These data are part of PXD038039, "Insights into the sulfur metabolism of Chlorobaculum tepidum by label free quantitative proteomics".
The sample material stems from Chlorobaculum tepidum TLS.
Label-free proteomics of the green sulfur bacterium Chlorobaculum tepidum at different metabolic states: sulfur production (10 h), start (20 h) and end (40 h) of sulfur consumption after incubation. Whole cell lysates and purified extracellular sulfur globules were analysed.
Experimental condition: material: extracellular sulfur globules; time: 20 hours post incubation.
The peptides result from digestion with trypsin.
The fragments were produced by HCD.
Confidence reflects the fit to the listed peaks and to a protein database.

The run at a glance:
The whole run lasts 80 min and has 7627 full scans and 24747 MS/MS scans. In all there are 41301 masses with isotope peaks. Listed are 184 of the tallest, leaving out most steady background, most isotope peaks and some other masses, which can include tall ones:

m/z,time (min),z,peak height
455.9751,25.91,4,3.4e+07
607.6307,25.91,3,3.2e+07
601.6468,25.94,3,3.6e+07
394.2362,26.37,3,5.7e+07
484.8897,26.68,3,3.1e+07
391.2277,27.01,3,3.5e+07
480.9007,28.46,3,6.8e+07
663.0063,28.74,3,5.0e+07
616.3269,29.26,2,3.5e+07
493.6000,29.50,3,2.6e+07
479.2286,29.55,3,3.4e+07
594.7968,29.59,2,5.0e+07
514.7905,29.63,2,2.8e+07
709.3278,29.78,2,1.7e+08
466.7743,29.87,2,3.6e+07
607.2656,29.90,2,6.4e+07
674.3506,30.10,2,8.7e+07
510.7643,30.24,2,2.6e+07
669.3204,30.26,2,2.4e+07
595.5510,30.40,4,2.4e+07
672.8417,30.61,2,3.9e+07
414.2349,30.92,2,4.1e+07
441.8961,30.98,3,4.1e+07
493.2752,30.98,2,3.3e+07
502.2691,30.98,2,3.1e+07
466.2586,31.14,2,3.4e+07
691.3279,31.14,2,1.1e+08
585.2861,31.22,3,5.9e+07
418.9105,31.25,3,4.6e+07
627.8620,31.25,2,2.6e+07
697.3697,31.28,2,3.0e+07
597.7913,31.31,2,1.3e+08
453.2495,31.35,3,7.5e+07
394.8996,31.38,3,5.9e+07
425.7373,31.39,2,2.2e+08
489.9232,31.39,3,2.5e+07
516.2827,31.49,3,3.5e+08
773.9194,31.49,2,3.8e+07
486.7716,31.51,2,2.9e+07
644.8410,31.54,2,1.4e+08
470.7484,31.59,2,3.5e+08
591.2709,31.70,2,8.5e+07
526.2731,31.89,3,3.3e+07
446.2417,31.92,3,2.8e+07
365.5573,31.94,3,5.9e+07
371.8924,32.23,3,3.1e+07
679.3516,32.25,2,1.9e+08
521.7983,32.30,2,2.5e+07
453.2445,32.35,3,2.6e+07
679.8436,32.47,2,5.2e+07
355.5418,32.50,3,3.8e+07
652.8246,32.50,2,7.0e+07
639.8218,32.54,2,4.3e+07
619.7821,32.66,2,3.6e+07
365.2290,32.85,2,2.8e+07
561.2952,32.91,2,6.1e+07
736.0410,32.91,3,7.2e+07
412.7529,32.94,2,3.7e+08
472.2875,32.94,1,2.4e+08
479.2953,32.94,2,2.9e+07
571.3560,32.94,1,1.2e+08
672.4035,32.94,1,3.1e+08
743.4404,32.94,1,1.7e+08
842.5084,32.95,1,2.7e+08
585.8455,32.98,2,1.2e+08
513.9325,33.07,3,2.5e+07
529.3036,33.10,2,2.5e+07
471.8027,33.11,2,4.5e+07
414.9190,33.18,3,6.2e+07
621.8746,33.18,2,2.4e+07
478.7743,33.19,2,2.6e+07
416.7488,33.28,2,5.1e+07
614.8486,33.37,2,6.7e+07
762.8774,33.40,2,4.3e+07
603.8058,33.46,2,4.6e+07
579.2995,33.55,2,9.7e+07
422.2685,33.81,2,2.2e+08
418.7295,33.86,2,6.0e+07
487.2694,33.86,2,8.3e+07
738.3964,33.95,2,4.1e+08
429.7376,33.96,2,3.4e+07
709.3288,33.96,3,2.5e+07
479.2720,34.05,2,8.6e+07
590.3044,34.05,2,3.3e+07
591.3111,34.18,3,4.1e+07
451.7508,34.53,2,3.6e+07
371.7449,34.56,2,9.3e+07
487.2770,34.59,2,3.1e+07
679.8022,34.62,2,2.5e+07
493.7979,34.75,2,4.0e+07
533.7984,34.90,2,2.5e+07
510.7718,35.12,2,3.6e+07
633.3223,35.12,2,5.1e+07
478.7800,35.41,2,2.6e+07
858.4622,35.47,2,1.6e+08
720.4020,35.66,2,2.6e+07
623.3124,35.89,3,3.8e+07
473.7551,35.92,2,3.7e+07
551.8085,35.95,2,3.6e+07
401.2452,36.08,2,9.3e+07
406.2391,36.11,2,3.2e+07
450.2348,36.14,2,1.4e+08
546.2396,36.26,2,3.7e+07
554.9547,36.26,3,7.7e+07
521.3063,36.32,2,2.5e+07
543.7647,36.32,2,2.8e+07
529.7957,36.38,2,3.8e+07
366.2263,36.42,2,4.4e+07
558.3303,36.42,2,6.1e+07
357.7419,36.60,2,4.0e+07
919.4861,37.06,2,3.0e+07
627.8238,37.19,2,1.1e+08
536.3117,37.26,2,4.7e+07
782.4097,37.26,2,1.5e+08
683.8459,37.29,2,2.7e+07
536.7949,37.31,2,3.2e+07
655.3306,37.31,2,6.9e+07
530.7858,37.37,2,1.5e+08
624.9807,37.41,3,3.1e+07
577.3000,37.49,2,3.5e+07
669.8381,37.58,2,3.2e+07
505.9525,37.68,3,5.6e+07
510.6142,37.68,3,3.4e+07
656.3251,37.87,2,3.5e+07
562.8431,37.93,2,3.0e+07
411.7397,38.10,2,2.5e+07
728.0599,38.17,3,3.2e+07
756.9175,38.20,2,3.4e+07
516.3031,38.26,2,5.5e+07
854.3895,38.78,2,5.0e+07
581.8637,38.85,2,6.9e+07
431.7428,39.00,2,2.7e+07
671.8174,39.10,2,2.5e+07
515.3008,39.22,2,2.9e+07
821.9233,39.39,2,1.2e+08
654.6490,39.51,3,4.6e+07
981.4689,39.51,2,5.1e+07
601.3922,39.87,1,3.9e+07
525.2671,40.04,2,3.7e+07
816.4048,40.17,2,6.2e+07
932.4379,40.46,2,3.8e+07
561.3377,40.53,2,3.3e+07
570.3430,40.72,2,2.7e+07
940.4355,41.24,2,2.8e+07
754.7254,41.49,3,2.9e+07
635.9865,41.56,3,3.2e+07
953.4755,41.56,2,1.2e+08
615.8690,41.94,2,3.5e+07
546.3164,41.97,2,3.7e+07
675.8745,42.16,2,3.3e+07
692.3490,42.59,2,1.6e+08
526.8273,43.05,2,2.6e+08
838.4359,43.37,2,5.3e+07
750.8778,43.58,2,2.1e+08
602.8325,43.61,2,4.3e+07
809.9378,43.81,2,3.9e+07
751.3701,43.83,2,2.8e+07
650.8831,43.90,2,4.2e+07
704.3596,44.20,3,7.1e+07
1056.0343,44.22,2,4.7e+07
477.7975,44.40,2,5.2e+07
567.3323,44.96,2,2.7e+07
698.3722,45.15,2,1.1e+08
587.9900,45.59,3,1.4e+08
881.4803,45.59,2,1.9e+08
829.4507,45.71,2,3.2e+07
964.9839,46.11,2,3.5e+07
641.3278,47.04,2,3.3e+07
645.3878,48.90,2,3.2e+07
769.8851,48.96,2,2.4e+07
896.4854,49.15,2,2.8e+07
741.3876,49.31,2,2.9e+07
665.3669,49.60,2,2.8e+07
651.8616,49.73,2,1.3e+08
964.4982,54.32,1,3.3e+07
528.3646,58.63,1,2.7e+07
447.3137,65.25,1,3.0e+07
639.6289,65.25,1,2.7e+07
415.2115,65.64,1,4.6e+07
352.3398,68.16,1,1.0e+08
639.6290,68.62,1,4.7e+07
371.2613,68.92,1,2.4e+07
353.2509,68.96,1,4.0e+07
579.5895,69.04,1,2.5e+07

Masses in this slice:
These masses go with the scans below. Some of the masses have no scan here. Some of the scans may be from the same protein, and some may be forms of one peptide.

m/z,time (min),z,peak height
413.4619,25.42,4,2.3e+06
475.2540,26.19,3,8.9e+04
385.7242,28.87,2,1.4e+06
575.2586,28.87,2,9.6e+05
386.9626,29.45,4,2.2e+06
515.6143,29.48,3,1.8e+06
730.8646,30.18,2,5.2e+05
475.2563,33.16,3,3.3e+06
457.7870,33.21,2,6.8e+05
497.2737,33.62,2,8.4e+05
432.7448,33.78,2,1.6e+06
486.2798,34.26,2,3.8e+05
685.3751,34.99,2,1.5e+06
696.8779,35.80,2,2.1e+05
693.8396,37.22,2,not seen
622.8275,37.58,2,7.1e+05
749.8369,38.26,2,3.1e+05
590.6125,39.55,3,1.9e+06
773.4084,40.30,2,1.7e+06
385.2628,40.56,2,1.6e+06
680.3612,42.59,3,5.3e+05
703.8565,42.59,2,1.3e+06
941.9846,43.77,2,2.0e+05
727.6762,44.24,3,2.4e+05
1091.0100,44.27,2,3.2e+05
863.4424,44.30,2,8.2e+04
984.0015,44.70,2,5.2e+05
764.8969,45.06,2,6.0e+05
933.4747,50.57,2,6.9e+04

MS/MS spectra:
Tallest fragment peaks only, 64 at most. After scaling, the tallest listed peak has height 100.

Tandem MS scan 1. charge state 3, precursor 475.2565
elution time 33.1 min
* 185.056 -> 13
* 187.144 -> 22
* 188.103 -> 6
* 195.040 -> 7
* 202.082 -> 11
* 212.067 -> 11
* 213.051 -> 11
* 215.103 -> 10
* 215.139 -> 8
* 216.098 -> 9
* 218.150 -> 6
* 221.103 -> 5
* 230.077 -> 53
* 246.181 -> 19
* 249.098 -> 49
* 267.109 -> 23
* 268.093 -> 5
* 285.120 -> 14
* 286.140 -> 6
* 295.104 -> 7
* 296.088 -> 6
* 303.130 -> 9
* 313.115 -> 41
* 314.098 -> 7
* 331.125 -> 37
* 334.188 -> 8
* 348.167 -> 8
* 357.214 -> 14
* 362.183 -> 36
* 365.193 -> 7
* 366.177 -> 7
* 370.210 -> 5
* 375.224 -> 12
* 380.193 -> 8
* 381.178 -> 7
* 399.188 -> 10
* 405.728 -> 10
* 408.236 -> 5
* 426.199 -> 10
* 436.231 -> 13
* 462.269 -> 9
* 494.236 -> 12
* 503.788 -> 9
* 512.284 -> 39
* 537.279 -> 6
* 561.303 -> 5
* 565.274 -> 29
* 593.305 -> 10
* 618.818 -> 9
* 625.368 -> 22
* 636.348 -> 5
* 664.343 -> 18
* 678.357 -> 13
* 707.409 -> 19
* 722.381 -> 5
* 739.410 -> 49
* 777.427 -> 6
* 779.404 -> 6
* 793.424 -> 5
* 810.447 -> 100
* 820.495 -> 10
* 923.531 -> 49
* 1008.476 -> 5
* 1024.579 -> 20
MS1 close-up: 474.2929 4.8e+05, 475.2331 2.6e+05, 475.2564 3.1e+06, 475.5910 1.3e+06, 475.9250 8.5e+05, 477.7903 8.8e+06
Rank 1: AVDNTLANLHEVK (0.99)
Protein: Pyruvate flavodoxin/ferrodoxin oxidoreductase (nifJ, Q8KC02)
Annotated peaks: y7 = 810.447 | y6 = 739.410 | y8 = 923.531 | DNT-18 internal = 313.115 | y4 = 512.284 | DNT internal = 331.125 | LHE-18 internal = 362.183 | y5 = 625.368 | y9 = 1024.579 | y2 = 246.181 | y3-18 = 357.214 | ANLH internal = 436.231 | NLHE internal = 494.236 | y3 = 375.224 | y7^2 = 405.728 | y11-17^2 = 618.818 | y9-18^2 = 503.788 | y8^2 = 462.269 | LHE internal = 380.193 | HEV-18 internal = 348.167 | HEV internal = 366.177 | NLH internal = 365.193 | b3 = 286.140 | y6^2 = 370.210 | y10-17^2 = 561.303 | y7-17 = 793.424 | y6-17 = 722.381

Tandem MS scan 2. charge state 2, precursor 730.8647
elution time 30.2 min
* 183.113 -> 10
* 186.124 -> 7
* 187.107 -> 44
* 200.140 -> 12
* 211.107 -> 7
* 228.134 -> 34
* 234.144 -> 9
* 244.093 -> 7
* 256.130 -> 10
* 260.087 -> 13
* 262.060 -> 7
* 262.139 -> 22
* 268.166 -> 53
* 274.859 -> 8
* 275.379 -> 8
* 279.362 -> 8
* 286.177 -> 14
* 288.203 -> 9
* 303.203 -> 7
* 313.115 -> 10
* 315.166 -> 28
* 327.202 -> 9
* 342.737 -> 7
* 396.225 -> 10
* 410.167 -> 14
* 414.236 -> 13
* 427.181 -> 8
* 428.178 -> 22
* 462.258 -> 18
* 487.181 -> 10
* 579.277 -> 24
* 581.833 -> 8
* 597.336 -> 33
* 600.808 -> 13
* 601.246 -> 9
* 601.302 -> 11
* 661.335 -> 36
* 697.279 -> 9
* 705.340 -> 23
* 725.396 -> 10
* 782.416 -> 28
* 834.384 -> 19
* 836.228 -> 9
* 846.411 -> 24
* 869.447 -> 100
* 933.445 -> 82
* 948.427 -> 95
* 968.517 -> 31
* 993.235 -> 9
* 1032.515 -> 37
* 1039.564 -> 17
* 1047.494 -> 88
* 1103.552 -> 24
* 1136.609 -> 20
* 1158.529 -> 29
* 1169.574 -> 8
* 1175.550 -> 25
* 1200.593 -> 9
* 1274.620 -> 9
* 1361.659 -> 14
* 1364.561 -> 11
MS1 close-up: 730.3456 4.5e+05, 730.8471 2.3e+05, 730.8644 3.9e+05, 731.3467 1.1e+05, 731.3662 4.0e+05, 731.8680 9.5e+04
Rank 1: VSVQVNENESIDK (0.99)
Protein: Small ribosomal subunit protein bS21 (rpsU, Q8KB70)
Annotated peaks: y8 = 948.427 | y9 = 1047.494 | b3-18 = 268.166 | b2 = 187.107 | y10-17 = 1158.529 | SVQ internal = 315.166 | y10 = 1175.550 | y10-18^2 = 579.277 | y6 = 705.340 | y2 = 262.139 | y7 = 834.384 | y4 = 462.258 | b3 = 286.177 | y12 = 1361.659 | b4 = 414.236 | NENE internal = 487.181 | b4-18 = 396.225 | y11 = 1274.620 | VQV internal = 327.202
Probable co-eluting peptide: DGSPAVSGQPM[Oxidation]LER, charge 2, m/z 730.35; its peaks: b3 = 260.087 | b5 = 428.178 | y5 = 661.335 | y7 = 846.411 | y8 = 933.445 | y9 = 1032.515 | y10 = 1103.552

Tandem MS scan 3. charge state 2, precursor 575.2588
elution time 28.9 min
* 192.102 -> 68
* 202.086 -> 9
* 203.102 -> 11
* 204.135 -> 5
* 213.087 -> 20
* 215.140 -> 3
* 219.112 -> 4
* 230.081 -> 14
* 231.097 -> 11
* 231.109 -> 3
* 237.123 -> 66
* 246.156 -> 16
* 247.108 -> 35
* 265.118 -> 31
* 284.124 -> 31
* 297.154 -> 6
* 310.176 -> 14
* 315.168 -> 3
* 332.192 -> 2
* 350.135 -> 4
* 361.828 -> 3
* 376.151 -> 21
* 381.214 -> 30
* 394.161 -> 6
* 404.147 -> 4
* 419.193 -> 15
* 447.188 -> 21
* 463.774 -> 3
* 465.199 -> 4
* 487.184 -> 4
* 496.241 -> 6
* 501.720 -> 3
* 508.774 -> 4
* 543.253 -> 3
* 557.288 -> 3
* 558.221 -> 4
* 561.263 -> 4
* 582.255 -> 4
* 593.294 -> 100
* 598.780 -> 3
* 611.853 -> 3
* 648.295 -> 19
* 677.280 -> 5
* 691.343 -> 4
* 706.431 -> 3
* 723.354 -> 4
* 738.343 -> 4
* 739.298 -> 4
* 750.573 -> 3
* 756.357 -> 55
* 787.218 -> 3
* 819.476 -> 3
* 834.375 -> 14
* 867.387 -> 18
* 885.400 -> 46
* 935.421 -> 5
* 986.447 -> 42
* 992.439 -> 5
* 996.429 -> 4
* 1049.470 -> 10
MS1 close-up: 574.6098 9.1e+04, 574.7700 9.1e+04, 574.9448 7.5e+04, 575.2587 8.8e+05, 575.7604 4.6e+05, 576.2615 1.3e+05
Rank 1: YTEYPDAYK (0.99)
Protein: CTP synthase (pyrG, P59040)
Annotated peaks: y5 = 593.294 | a2 = 237.123 | y6 = 756.357 | y7 = 885.400 | y8 = 986.447 | b2-18 = 247.108 | b2 = 265.118 | PDA internal = 284.124 | y3 = 381.214 | YPDA internal = 447.188 | b3-18 = 376.151 | PD internal = 213.087 | y7-18 = 867.387 | y2 = 310.176 | TE internal = 231.097 | TE-28 internal = 203.102 | b3 = 394.161 | y5^2 = 297.154 | y4 = 496.241 | DAY internal = 350.135 | y6-18 = 738.343

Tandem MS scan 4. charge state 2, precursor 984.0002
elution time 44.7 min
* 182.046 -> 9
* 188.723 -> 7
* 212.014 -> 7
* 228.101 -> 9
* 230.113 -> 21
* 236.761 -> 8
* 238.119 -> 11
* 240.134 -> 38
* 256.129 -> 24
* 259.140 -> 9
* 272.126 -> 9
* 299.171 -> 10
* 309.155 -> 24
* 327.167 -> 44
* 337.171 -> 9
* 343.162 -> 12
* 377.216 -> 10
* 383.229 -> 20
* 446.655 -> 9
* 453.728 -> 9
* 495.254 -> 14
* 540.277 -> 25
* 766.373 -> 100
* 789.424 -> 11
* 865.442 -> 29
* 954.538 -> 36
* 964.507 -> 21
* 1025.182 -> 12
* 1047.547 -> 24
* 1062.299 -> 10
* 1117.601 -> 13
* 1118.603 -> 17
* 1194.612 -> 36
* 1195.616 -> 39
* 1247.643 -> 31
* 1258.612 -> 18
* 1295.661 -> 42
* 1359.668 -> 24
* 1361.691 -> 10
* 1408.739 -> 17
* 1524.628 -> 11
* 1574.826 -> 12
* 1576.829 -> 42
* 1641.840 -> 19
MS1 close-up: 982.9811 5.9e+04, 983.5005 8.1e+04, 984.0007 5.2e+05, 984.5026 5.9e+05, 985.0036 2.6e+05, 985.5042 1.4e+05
Rank 1: PAASPALTFM[Oxidation]VVPEYTTR (0.99)
Protein: Peptide ABC transporter, periplasmic peptide-binding protein, putative (CT1420, Q8KCJ8)
Annotated peaks: y6 = 766.373 | b4 = 327.167 | y14-64 = 1576.829 | y11-64 = 1295.661 | y10-64 13C = 1195.616 | b3 = 240.134 | y10-64 = 1194.612 | y7 = 865.442 | y4 = 540.277 | y11 = 1359.668 | ASP internal = 256.129 | y9-64 = 1047.547 | b4-18 = 309.155 | AAS internal = 230.113 | y8 = 964.507 | PALT internal = 383.229 | y10 = 1258.612 | y12-64 = 1408.739 | b6 = 495.254 | ASP-18 internal = 238.119 | a4 = 299.171 | y3 = 377.216 | y2-17 = 259.140

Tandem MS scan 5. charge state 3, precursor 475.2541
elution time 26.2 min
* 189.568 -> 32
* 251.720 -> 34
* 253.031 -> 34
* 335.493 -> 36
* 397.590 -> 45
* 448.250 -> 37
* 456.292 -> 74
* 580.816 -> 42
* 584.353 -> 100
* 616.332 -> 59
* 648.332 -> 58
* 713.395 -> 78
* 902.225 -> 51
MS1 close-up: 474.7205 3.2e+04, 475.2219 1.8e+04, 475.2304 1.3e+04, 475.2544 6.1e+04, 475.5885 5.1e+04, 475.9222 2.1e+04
Rank 1: KALNM[Oxidation]HEQAPLR (0.90)
Protein: Pyruvate flavodoxin/ferrodoxin oxidoreductase (nifJ, Q8KC02)
Annotated peaks: y5 = 584.353 | y6 = 713.395 | y4 = 456.292 | y11-64^2 = 616.332 | y11^2 = 648.332

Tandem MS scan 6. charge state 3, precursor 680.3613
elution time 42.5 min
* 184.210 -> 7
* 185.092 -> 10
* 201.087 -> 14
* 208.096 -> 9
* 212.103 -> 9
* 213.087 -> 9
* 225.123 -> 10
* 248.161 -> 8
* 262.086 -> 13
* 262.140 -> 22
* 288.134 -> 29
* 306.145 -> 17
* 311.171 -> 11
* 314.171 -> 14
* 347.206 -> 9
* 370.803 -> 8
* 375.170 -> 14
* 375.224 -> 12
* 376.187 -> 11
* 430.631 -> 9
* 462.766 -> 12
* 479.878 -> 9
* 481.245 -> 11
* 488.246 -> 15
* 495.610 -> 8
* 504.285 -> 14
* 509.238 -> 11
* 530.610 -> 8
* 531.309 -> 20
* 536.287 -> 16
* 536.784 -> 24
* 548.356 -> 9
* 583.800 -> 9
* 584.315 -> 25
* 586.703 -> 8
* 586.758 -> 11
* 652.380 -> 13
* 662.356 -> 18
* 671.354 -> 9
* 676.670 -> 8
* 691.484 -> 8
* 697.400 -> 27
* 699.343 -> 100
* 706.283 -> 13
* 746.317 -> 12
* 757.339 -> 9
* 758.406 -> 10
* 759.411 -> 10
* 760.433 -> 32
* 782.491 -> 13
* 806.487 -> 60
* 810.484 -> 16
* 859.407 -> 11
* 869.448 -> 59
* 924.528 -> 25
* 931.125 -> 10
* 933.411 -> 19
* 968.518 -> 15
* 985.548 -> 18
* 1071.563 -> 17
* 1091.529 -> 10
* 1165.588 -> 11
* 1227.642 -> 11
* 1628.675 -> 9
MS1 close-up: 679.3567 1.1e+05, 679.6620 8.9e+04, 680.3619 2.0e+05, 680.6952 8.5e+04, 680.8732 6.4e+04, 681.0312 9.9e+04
Rank 1: RQAVELLNM[Oxidation]VGIPNPSER (0.99)
Protein: Peptide ABC transporter, ATP-binding protein (CT0655, Q8KEN2)
Annotated peaks: y6 = 699.343 | y8 = 869.448 | b6 = 697.400 | b8 = 924.528 | b5 = 584.315 | b12-17^2 = 662.356 | b9 = 1071.563 | b7 = 810.484 | b9^2 = 536.287 | y9 = 968.518 | y4 = 488.246 | LNM[Oxidation] internal = 375.170 | a7 = 782.491 | b8^2 = 462.766 | b11 = 1227.642

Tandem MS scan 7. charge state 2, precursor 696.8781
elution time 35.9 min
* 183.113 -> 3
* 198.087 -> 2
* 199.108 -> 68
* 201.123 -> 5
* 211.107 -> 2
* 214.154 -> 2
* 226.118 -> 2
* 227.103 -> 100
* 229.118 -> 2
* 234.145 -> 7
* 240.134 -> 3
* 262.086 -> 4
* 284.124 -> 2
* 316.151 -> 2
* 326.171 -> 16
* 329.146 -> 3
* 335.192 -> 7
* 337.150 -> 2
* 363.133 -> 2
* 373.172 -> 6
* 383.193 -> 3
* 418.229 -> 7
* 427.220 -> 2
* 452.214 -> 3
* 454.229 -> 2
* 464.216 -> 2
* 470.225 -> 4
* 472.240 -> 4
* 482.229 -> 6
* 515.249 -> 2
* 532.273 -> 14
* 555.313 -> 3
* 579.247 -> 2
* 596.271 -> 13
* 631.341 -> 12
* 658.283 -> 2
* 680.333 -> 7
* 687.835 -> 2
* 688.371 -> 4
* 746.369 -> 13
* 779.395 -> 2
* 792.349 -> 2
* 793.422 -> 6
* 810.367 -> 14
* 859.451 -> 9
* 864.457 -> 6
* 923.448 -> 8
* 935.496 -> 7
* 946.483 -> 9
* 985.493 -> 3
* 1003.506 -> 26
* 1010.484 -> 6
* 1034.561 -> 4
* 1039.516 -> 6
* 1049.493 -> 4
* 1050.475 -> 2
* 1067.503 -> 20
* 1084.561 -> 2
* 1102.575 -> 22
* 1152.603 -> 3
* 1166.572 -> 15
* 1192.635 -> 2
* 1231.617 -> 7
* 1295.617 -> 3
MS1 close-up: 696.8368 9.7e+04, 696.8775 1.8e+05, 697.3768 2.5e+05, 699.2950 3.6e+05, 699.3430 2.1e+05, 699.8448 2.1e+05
Rank 1: LSGTVAALGPSYTR (0.90)
Protein: ABC transporter, ATP-binding protein CydD (cydD, Q8KBG6)
Annotated peaks: y6 = 680.333 | y9 = 935.496 | y8 = 864.457 | y7 = 793.422 | b2 = 201.123 | p-17^2 = 688.371 | y10 = 1034.561 | b2-18 = 183.113 | b3-18 = 240.134 | y12 = 1192.635

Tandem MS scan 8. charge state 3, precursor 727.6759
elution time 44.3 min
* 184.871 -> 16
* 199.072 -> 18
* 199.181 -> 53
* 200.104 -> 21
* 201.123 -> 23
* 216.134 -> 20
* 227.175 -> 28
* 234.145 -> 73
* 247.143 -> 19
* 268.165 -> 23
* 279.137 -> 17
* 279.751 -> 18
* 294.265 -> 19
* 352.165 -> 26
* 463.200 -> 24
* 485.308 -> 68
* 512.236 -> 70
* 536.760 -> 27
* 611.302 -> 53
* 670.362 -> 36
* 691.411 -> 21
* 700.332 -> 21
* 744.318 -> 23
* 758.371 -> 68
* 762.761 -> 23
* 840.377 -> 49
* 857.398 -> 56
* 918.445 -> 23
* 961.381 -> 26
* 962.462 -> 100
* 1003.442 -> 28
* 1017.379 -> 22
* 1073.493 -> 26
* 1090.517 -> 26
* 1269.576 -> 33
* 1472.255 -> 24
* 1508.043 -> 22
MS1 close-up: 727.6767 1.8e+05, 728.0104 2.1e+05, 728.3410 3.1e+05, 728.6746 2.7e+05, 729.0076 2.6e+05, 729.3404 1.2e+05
Rank 1: IIGENTDNYAQGFFVYDSK (0.90)
Protein: Pyruvate flavodoxin/ferrodoxin oxidoreductase (nifJ, Q8KC02)
Annotated peaks: y8 = 962.462 | y2 = 234.145 | y4 = 512.236 | y6 = 758.371 | b8 = 857.398 | y5 = 611.302 | a2 = 199.181 | b8-17 = 840.377 | b2 = 227.175 | b9-17 = 1003.442 | y9-18^2 = 536.760 | y9 = 1090.517 | b10-18 = 1073.493 | GFF internal = 352.165 | AQ internal = 200.104 | y2-18 = 216.134 | FV internal = 247.143

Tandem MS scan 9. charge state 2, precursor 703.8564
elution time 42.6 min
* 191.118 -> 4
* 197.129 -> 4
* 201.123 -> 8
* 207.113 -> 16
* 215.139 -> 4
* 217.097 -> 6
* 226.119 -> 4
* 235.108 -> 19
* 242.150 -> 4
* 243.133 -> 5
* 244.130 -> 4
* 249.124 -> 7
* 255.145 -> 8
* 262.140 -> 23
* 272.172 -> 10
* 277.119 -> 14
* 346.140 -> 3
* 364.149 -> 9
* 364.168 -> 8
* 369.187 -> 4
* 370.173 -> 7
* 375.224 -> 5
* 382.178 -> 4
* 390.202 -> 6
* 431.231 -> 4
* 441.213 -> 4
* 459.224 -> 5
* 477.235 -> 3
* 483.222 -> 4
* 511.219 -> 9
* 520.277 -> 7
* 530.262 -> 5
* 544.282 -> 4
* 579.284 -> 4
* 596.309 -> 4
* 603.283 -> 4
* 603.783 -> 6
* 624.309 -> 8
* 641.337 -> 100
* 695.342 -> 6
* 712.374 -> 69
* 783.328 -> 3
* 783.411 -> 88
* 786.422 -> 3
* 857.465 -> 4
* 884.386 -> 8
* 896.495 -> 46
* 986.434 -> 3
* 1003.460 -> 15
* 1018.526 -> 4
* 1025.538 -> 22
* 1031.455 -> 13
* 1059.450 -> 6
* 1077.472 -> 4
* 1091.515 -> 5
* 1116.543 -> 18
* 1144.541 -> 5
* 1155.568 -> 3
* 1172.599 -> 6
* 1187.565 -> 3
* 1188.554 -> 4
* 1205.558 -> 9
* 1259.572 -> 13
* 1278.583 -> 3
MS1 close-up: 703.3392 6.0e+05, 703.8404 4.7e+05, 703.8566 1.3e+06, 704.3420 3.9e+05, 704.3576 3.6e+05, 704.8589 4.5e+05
Rank 1: FSFELAAPTGNPR (0.99)
Protein: Peptide ABC transporter, periplasmic peptide-binding protein, putative (CT1420, Q8KCJ8)
Annotated peaks: y6 = 641.337 | y8 = 783.411 | y7 = 712.374 | y9 = 896.495 | y10 = 1025.538 | b2 = 235.108 | a2 = 207.113 | FE internal = 277.119 | y2 = 272.172 | SFE internal = 364.149 | b4 = 511.219 | b3-18 = 364.168 | y2-17 = 255.145 | b5 = 624.309 | FE-28 internal = 249.124 | PTGN internal = 370.173 | b2-18 = 217.097 | FEL internal = 390.202 | y11 = 1172.599 | b6 = 695.342 | EL internal = 243.133 | y3-17 = 369.187 | a4 = 483.222 | a5 = 596.309 | b3 = 382.178 | y5 = 544.282 | EL-28 internal = 215.139 | SFEL internal = 477.235 | SFE-18 internal = 346.140

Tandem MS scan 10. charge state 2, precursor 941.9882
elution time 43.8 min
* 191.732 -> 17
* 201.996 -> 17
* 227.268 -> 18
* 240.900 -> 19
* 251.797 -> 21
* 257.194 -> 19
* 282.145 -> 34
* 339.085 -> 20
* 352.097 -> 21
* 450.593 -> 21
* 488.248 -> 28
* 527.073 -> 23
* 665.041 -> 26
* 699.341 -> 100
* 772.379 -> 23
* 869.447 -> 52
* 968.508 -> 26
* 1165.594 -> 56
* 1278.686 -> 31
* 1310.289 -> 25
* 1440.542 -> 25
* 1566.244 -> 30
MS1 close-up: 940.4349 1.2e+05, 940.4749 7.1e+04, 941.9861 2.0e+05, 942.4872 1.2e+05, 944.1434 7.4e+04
Compared with scan 6, the neutral mass is about 156.10 Da lighter. Recurring here: that scan's y4, y6, y8 and y9.
Rank 1: QAVELLNM[Oxidation]VGIPNPSER (0.90)
Protein: Peptide ABC transporter, ATP-binding protein (CT0655, Q8KEN2)
Annotated peaks: y6 = 699.341 | y11-64 = 1165.594 | y8 = 869.447 | b3-17 = 282.145 | y12-64 = 1278.686 | y4 = 488.248 | y9 = 968.508

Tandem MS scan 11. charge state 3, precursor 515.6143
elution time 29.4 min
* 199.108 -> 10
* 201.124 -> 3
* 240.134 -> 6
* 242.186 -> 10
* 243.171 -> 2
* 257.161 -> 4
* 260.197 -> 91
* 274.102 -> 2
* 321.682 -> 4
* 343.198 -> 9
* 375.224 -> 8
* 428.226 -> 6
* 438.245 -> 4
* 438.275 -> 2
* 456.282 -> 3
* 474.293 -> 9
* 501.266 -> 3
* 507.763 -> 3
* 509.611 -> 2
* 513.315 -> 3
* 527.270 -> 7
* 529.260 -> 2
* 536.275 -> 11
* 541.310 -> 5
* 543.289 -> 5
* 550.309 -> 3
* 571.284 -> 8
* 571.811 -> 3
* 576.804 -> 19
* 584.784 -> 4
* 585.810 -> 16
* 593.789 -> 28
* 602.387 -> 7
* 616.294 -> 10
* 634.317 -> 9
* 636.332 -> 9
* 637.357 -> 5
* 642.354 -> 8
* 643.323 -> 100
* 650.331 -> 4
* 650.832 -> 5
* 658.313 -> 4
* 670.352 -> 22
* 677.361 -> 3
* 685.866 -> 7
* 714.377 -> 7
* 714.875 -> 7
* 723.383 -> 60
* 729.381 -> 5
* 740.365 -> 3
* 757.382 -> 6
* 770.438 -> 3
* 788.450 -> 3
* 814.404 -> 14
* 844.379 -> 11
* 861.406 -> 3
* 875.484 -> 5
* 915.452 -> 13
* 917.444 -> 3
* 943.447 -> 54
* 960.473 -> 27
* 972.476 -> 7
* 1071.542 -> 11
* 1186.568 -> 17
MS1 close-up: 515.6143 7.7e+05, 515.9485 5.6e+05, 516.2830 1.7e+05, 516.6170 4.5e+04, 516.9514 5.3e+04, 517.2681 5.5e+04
Rank 1: VGDRIESGEKVDIK (0.99)
Protein: Large ribosomal subunit protein uL2 (rplB, Q8KAH5)
Annotated peaks: b12^2 = 643.323 | y2 = 260.197 | y13^2 = 723.383 | b9 = 943.447 | b6 = 670.352 | b11-18^2 = 576.804 | b11^2 = 585.810 | b8 = 814.404 | a9 = 915.452 | b10^2 = 536.275 | b10 = 1071.542 | y2-18 = 242.186 | b12-18^2 = 634.317 | KVD internal = 343.198 | y4 = 474.293 | y3 = 375.224 | a6 = 642.354 | y13-17^2 = 714.875 | y12-18^2 = 685.866 | y5 = 602.387 | b10-18^2 = 527.270 | y13-18^2 = 714.377 | b4 = 428.226 | b7 = 757.382 | y8 = 875.484 | b5 = 541.310 | y11^2 = 637.357 | y8^2 = 438.245 | y7-18 = 770.438 | y4-18 = 456.282 | a5 = 513.315 | y10-18^2 = 550.309 | y7 = 788.450 | b7-17 = 740.365 | p-18^3 = 509.611 | y2-17 = 243.171 | ESG internal = 274.102

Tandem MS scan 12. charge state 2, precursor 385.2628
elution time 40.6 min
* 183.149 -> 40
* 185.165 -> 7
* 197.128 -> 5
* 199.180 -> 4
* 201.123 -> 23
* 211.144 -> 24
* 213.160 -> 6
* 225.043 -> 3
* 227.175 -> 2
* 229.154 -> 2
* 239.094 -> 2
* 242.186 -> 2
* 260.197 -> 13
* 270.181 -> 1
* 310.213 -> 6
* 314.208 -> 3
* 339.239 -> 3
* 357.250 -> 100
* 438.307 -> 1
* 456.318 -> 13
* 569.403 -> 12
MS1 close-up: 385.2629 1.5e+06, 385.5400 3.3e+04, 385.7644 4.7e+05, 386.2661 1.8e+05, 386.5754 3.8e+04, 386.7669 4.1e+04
Rank 1: SLLVPIK (0.99)
Protein: Large ribosomal subunit protein uL2 (rplB, Q8KAH5)
Annotated peaks: y3 = 357.250 | PI-28 internal = 183.149 | PI internal = 211.144 | b2 = 201.123 | y4 = 456.318 | y2 = 260.197 | y5 = 569.403 | LV-28 internal = 185.165 | LVP internal = 310.213 | LV internal = 213.160 | VP internal = 197.128 | LL-28 internal = 199.180 | b3 = 314.208 | y3-18 = 339.239 | LL internal = 227.175 | y2-18 = 242.186 | y4-18 = 438.307

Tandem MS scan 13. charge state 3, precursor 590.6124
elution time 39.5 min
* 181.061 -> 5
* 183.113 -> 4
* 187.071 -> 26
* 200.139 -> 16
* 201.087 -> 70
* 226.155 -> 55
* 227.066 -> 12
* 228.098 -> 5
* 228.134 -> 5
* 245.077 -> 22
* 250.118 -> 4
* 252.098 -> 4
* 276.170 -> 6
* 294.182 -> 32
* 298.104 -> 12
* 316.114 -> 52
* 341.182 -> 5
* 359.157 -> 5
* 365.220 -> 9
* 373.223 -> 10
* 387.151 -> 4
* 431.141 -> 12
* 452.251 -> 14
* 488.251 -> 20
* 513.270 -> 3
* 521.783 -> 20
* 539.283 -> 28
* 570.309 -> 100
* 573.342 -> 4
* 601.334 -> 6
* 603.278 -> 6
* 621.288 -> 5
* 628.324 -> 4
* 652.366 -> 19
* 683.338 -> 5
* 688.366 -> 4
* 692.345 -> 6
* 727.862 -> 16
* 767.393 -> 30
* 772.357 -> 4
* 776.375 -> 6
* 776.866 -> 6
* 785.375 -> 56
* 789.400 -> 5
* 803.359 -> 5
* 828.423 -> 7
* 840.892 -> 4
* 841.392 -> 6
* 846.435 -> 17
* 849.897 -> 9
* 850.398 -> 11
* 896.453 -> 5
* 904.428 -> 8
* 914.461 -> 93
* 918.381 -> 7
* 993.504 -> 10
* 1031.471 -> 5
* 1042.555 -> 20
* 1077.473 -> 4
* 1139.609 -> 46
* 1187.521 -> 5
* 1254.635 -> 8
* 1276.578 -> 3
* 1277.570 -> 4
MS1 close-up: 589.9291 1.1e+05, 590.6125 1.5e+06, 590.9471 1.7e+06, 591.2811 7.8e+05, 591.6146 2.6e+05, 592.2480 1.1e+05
Rank 1: AEDAEDPKFDISSAFK (0.99)
Protein: CTP synthase (pyrG, P59040)
Annotated peaks: y10^2 = 570.309 | y8 = 914.461 | b2 = 201.087 | y14^2 = 785.375 | PK internal = 226.155 | b3 = 316.114 | y10 = 1139.609 | y2 = 294.182 | y7 = 767.393 | y5 = 539.283 | DA internal = 187.071 | ED internal = 245.077 | y9 = 1042.555 | DPKF internal = 488.251 | y9^2 = 521.783 | y6 = 652.366 | y13^2 = 727.862 | y4 = 452.251 | DAED internal = 431.141 | ED-18 internal = 227.066 | b3-18 = 298.104 | y15^2 13C = 850.398 | PKF internal = 373.223 | y15^2 = 849.897 | y3 = 365.220 | y11 = 1254.635 | y14-17^2 = 776.866 | y12^2 = 692.345 | y2-18 = 276.170 | PKFDI internal = 601.334 | y15-18^2 13C = 841.392 | y14-18^2 = 776.375 | y12-18^2 = 683.338 | b15-18^2 = 803.359 | a4 = 359.157 | DPK internal = 341.182 | y8-18 = 896.453 | y15-18^2 = 840.892 | y3^2 = 183.113 | PKFDIS internal = 688.366 | b4 = 387.151 | y9-17^2 = 513.270

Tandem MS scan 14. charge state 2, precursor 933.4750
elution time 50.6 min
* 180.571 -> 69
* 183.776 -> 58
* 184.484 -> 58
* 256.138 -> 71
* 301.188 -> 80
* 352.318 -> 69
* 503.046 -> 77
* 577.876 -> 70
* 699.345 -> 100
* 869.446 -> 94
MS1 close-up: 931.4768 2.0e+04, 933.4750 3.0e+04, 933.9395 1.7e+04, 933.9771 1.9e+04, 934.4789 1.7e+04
Rank 1: [Gln->pyro-Glu]-QAVELLNM[Oxidation]VGIPNPSER (0.60); something unlisted (0.40)
Protein: Peptide ABC transporter, ATP-binding protein (CT0655, Q8KEN2), if the peptide is right
Annotated peaks: y6 = 699.345 | y8 = 869.446

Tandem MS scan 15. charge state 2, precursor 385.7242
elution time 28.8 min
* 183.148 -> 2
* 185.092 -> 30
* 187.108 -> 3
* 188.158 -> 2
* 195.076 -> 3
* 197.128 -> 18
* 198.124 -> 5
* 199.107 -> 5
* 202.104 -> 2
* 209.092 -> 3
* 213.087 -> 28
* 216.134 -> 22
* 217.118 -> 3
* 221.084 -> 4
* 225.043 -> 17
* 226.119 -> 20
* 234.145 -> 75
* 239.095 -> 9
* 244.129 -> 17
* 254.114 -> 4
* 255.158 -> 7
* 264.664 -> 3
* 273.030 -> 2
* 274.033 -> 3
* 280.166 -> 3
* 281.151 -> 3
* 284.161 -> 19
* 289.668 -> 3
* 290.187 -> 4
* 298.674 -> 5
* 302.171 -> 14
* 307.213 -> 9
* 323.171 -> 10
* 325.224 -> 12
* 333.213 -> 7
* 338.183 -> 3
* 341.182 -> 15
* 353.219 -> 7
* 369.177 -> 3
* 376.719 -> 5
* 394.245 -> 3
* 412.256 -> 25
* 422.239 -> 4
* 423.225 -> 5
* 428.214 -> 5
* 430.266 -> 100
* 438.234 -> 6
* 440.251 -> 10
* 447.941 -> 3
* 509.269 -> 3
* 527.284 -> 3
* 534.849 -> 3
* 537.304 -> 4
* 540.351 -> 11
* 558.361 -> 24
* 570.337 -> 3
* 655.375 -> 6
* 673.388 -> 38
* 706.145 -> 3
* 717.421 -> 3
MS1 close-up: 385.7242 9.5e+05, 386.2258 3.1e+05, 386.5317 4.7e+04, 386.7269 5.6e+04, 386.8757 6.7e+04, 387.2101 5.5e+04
Rank 1: [Acetyl]-IAAAAPSK (0.80); something unlisted (0.20)
Protein: Formyltetrahydrofolate deformylase (purU, Q8KBG2), if the peptide is right
Annotated peaks: y2 = 234.145 | a5 = 412.256 | y2-18 = 216.134 | b5 = 440.251 | p-18^2 = 376.719 | b6 = 537.304 | b5-18 = 422.239 | y6-17 = 527.284 | y2-17 = 217.118 | b3-18 = 280.166

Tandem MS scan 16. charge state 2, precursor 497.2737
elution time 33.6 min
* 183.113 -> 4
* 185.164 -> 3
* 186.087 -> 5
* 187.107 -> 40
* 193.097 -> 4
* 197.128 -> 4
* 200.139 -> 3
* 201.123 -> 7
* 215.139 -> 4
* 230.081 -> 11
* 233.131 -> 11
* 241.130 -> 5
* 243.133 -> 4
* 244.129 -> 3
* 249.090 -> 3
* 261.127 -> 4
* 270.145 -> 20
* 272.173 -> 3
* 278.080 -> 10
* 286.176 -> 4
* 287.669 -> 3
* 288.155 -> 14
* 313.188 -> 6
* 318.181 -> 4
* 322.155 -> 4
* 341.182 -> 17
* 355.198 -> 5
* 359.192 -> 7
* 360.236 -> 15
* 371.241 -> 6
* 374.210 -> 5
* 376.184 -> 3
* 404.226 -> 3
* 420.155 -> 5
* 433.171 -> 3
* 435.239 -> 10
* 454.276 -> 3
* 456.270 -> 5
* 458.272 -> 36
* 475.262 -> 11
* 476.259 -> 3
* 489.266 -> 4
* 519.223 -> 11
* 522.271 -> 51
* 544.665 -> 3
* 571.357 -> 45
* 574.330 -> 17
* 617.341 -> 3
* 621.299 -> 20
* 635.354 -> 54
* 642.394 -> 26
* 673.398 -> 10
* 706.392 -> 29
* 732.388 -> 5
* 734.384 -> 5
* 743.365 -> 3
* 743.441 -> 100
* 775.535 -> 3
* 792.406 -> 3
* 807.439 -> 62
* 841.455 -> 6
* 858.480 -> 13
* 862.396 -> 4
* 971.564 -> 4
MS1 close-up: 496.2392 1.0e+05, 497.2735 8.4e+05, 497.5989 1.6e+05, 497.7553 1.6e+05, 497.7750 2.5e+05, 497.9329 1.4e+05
Rank 1: SVTALSIM[Oxidation]R (0.99)
Protein: Peptide ABC transporter, ATP-binding protein (CT0655, Q8KEN2)
Annotated peaks: y7-64 = 743.441 | y7 = 807.439 | y5 = 635.354 | y4 = 522.271 | y5-64 = 571.357 | b2 = 187.107 | y4-64 = 458.272 | y6 = 706.392 | y6-64 = 642.394 | b3-18 = 270.145 | b4-18 = 341.182 | b3 = 288.155 | y3 = 435.239 | b4 = 359.192 | y3-64 = 371.241 | y2 = 322.155 | TAL internal = 286.176 | y5^2 = 318.181 | y5-18 = 617.341 | y7^2 = 404.226

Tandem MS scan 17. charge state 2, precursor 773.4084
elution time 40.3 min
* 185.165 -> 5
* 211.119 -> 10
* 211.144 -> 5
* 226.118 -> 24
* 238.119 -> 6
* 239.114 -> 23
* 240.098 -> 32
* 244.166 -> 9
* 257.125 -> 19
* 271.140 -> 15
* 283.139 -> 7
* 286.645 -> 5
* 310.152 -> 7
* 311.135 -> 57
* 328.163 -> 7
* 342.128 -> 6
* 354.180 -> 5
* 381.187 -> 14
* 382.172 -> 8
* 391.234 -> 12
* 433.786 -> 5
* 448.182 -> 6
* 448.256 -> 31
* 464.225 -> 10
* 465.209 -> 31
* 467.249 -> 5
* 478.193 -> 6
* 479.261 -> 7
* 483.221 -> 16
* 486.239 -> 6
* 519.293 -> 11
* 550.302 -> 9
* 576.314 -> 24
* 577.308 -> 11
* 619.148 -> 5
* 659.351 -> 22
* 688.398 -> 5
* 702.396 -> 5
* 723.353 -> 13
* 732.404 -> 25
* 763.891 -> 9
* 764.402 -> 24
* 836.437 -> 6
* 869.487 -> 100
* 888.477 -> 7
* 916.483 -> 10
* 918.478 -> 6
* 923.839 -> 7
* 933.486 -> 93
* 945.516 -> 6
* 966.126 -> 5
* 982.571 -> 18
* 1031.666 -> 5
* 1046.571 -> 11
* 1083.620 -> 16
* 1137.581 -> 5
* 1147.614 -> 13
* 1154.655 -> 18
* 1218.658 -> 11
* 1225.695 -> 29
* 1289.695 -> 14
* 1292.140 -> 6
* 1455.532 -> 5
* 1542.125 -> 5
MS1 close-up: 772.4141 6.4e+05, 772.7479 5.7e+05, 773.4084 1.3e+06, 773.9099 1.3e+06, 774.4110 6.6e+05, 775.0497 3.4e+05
Rank 1: QQAATLPIM[Oxidation]GAGPFK (0.99)
Protein: Peptide ABC transporter, periplasmic peptide-binding protein, putative (CT1420, Q8KCJ8)
Annotated peaks: y9-64 = 869.487 | y9 = 933.486 | b3-17 = 311.135 | b2-17 = 240.098 | y4 = 448.256 | y13-64 = 1225.695 | AGP internal = 226.118 | p-18^2 = 764.402 | y6 = 576.314 | b2-18 = 239.114 | y7-64 = 659.351 | b2 = 257.125 | y12-64 = 1154.655 | y10-64 = 982.571 | b5-17 = 483.221 | y11-64 = 1083.620 | QAA internal = 271.140 | y13 = 1289.695 | b4-18 = 381.187 | y7 = 723.353 | y11 = 1147.614 | y3 = 391.234 | y10 = 1046.571 | y5 = 519.293 | y12 = 1218.658 | b4-17 = 382.172 | b3-18 = 310.152 | b3 = 328.163 | GAGP internal = 283.139 | y8 = 836.437 | PIM[Oxidation]GA internal = 486.239 | b12-18 = 1137.581 | LP internal = 211.144 | y9^2 = 467.249

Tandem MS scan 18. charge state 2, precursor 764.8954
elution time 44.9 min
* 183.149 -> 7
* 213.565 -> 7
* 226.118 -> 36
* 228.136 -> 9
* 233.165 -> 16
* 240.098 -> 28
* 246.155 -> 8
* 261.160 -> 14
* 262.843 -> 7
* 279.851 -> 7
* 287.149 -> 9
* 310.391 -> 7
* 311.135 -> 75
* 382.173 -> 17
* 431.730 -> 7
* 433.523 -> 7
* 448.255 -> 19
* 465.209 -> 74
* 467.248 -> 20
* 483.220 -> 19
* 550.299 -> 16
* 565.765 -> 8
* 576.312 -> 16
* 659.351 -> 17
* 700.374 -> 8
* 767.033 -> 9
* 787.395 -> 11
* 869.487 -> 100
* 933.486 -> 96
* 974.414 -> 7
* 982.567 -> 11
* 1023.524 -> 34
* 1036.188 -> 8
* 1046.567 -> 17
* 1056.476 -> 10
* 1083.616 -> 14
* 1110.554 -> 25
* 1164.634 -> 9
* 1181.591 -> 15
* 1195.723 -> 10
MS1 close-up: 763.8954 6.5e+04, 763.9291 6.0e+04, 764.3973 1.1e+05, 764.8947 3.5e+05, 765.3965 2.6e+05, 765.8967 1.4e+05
Against scan 17, the neutral mass is about 17.03 Da lighter. Shared peaks include scan 17's y4, y6, y9, y9^2 and y10. Shifted by that mass: scan 17's b2 to 240.098, b3 to 311.135.
Rank 1: [Gln->pyro-Glu]-QQAATLPIM[Oxidation]GAGPFK (0.99)
Protein: Peptide ABC transporter, periplasmic peptide-binding protein, putative (CT1420, Q8KCJ8)
Annotated peaks: y9-64 = 869.487 | y9 = 933.486 | b3 = 311.135 | b5-18 = 465.209 | AGP internal = 226.118 | b2 = 240.098 | y9^2 = 467.248 | b5 = 483.220 | y4 = 448.255 | y7-64 = 659.351 | b4 = 382.173 | y10 = 1046.567 | y6 = 576.312 | y11-64 = 1083.616 | y10-64 = 982.567 | y14-18^2 = 700.374

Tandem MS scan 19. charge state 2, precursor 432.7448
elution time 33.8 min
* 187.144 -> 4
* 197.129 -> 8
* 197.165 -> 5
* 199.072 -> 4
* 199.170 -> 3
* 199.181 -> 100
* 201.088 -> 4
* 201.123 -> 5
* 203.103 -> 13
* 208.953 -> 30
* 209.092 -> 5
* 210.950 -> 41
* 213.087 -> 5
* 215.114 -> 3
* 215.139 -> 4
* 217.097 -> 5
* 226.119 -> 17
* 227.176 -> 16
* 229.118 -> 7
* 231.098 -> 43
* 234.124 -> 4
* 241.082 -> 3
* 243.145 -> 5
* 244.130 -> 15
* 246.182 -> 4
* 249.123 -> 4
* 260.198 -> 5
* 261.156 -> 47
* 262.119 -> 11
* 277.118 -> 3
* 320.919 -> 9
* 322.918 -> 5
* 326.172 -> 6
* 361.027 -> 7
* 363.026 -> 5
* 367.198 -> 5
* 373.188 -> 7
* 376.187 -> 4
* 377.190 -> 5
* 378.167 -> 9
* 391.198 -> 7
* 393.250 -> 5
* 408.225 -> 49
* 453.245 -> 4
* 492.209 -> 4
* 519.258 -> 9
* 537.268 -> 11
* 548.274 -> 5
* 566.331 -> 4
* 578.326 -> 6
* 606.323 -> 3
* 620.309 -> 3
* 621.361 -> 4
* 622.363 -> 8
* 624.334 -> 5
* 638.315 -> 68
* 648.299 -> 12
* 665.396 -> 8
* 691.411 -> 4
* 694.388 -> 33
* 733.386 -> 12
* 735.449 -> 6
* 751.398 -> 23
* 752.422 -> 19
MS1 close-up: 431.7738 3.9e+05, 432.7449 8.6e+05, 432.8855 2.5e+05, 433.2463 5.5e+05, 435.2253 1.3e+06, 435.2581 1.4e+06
Rank 1: ETINFIK (0.80); something unlisted (0.20)
Protein: Hydroxyneurosporene dehydrogenase (crtC, Q9F723), if the peptide is right
Annotated peaks: y4^2 = 261.156 | b2 = 231.098 | a2 = 203.103 | b3-18 = 326.172 | y6 = 735.449 | b2-18 = 213.087 | y2 = 260.198

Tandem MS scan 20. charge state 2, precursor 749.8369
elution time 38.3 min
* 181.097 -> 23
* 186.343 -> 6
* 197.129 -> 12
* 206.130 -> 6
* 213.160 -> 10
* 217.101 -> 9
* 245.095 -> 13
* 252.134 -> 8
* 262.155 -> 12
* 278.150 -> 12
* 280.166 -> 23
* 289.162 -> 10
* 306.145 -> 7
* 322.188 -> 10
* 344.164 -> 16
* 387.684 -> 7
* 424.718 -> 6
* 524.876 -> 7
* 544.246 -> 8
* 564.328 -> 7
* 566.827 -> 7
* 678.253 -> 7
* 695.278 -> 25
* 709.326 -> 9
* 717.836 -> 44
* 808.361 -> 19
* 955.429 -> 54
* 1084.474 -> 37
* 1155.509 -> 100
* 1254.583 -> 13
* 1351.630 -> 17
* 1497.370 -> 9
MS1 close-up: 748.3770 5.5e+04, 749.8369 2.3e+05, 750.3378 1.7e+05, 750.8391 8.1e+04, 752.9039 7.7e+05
Rank 1: M[Oxidation]PVAEFLNM[Dioxidation]ENR (0.85); something unlisted (0.15)
Protein: Pyruvate flavodoxin/ferrodoxin oxidoreductase (nifJ, Q8KC02)
Annotated peaks: y9 = 1155.509 | y7 = 955.429 | p-64^2 = 717.836 | y8 = 1084.474 | y5 = 695.278 | b2-64 = 181.097 | b3-64 = 280.166 | y6 = 808.361 | y11 = 1351.630 | b3 = 344.164 | y10 = 1254.583 | b2 = 245.095 | PV internal = 197.129 | y2 = 289.162 | a2 = 217.101 | b5 = 544.246 | y5-17 = 678.253

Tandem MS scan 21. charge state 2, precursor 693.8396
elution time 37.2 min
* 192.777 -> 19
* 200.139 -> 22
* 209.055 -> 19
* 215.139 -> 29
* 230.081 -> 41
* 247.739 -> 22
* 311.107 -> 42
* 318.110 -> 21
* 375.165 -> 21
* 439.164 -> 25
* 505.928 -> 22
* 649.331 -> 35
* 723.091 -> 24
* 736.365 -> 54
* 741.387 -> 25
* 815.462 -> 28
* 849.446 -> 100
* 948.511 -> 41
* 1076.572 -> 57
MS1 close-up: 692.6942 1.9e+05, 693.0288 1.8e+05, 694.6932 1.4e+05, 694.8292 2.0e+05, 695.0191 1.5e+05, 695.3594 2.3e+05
Rank 1: YM[Oxidation]QVLSPEFTR (0.99)
Protein: Formyltetrahydrofolate deformylase (purU, Q8KBG2)
Annotated peaks: y7 = 849.446 | y9 = 1076.572 | y6 = 736.365 | b2 = 311.107 | y8 = 948.511 | y5 = 649.331 | b3 = 439.164 | b3-64 = 375.165

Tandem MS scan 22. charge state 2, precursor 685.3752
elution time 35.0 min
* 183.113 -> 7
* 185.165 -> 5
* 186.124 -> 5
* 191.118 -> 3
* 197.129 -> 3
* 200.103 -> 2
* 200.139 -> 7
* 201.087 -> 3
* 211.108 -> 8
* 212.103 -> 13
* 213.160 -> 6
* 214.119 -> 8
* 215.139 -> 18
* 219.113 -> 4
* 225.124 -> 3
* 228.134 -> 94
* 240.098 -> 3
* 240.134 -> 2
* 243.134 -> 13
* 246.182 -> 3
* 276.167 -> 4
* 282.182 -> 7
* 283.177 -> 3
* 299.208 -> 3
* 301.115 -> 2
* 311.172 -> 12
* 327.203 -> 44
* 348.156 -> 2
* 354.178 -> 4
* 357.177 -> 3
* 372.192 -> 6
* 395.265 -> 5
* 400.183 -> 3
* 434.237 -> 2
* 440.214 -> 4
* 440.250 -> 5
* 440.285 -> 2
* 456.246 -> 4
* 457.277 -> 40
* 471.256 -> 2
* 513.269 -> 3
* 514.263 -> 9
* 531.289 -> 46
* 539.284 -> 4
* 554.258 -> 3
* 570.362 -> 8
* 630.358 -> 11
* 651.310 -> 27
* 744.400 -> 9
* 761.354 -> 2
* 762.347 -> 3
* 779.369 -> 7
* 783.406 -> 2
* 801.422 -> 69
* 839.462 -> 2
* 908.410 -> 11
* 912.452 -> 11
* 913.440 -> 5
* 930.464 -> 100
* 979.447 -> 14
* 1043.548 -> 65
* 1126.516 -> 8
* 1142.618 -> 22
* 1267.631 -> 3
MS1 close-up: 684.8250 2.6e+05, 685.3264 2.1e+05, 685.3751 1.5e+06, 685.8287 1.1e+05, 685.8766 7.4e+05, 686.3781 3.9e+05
Rank 1: LNVIEGNVPSATR (0.99)
Protein: Peptide ABC transporter, ATP-binding protein (CT0655, Q8KEN2)
Annotated peaks: y9 = 930.464 | b2 = 228.134 | y8 = 801.422 | y10 = 1043.548 | y5 = 531.289 | b3 = 327.203 | y11 = 1142.618 | IE-28 internal = 215.139 | IE internal = 243.134 | NVP internal = 311.172 | y9-18 = 912.452 | y6 = 630.358 | y7 = 744.400 | y5-17 = 514.263 | b2-17 = 211.108 | NV internal = 214.119 | a2 = 200.139 | VI internal = 213.160 | VI-28 internal = 185.165 | NV-28 internal = 186.124 | y9-17 = 913.440 | NVIE internal = 456.246 | y2 = 276.167 | VP internal = 197.129 | PSAT internal = 357.177 | a3 = 299.208 | IE-18 internal = 225.124 | EGNV internal = 400.183 | EGN internal = 301.115 | b4 = 440.285 | b8 = 839.462 | y4 = 434.237 | y8-18 = 783.406

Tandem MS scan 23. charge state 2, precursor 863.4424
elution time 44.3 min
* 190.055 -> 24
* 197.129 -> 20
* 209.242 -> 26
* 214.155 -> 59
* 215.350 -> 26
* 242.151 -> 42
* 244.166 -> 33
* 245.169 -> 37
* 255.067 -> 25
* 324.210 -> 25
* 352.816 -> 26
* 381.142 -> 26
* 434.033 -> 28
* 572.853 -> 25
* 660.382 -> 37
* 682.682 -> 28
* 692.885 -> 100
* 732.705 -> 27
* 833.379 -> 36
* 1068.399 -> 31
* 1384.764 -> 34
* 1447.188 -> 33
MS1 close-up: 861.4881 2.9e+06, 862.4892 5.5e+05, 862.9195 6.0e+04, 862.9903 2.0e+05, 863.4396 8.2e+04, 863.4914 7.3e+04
Rank 1: no confident match

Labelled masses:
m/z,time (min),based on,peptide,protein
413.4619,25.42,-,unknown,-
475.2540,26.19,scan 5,KALNM[Oxidation]HEQAPLR,nifJ
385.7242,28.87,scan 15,[Acetyl]-IAAAAPSK (uncertain),"purU, if the peptide is right"
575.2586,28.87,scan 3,YTEYPDAYK,pyrG
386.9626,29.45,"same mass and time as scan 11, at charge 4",VGDRIESGEKVDIK,rplB
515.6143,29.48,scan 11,VGDRIESGEKVDIK,rplB
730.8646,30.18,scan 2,VSVQVNENESIDK,rpsU
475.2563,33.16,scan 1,AVDNTLANLHEVK,nifJ
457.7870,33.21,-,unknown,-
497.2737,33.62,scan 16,SVTALSIM[Oxidation]R,"Peptide ABC transporter, ATP-binding protein (Q8KEN2)"
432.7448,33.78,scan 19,ETINFIK (uncertain),"crtC, if the peptide is right"
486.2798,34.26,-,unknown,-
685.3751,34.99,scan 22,LNVIEGNVPSATR,"Peptide ABC transporter, ATP-binding protein (Q8KEN2)"
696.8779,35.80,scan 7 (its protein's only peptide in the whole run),LSGTVAALGPSYTR,cydD (rests on one peptide)
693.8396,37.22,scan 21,YM[Oxidation]QVLSPEFTR,purU
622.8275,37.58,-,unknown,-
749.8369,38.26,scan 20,M[Oxidation]PVAEFLNM[Dioxidation]ENR,nifJ
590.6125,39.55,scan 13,AEDAEDPKFDISSAFK,pyrG
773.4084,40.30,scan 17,QQAATLPIM[Oxidation]GAGPFK,"Peptide ABC transporter, periplasmic peptide-binding protein, putative (Q8KCJ8)"
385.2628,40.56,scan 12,SLLVPIK,rplB
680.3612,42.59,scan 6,RQAVELLNM[Oxidation]VGIPNPSER,"Peptide ABC transporter, ATP-binding protein (Q8KEN2)"
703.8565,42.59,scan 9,FSFELAAPTGNPR,"Peptide ABC transporter, periplasmic peptide-binding protein, putative (Q8KCJ8)"
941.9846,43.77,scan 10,QAVELLNM[Oxidation]VGIPNPSER,"Peptide ABC transporter, ATP-binding protein (Q8KEN2)"
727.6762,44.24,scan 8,IIGENTDNYAQGFFVYDSK,nifJ
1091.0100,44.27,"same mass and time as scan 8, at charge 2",IIGENTDNYAQGFFVYDSK,nifJ
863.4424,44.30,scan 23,unknown,-
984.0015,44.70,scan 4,PAASPALTFM[Oxidation]VVPEYTTR,"Peptide ABC transporter, periplasmic peptide-binding protein, putative (Q8KCJ8)"
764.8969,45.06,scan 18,[Gln->pyro-Glu]-QQAATLPIM[Oxidation]GAGPFK,"Peptide ABC transporter, periplasmic peptide-binding protein, putative (Q8KCJ8)"
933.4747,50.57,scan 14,[Gln->pyro-Glu]-QAVELLNM[Oxidation]VGIPNPSER (uncertain),"Peptide ABC transporter, ATP-binding protein (Q8KEN2), if the peptide is right"

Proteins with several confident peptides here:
- Scans 1, 5, 8 and 20: 4 peptides of Pyruvate flavodoxin/ferrodoxin oxidoreductase (nifJ, Q8KC02). These scans cover residues 445-463, 609-621, 771-782 and 1132-1143 of its 1185 residues.
- Scans 3 and 13: 2 peptides of CTP synthase (pyrG, P59040). These scans cover residues 306-314 and 338-353 of its 565 residues.
- Scans 4, 9, 17 and 18: 3 peptides of Peptide ABC transporter, periplasmic peptide-binding protein, putative (CT1420, Q8KCJ8). These scans cover residues 214-228, 251-268 and 417-429 of its 577 residues.
- Scans 6, 10, 16 and 22: 4 peptides of Peptide ABC transporter, ATP-binding protein (CT0655, Q8KEN2). These scans cover residues 48-56, 131-148 and 269-281 of its 321 residues. Scan 14 may belong here too.
- Scans 11 and 12: 2 peptides of Large ribosomal subunit protein uL2 (rplB, Q8KAH5). These scans cover residues 32-38 and 112-125 of its 279 residues.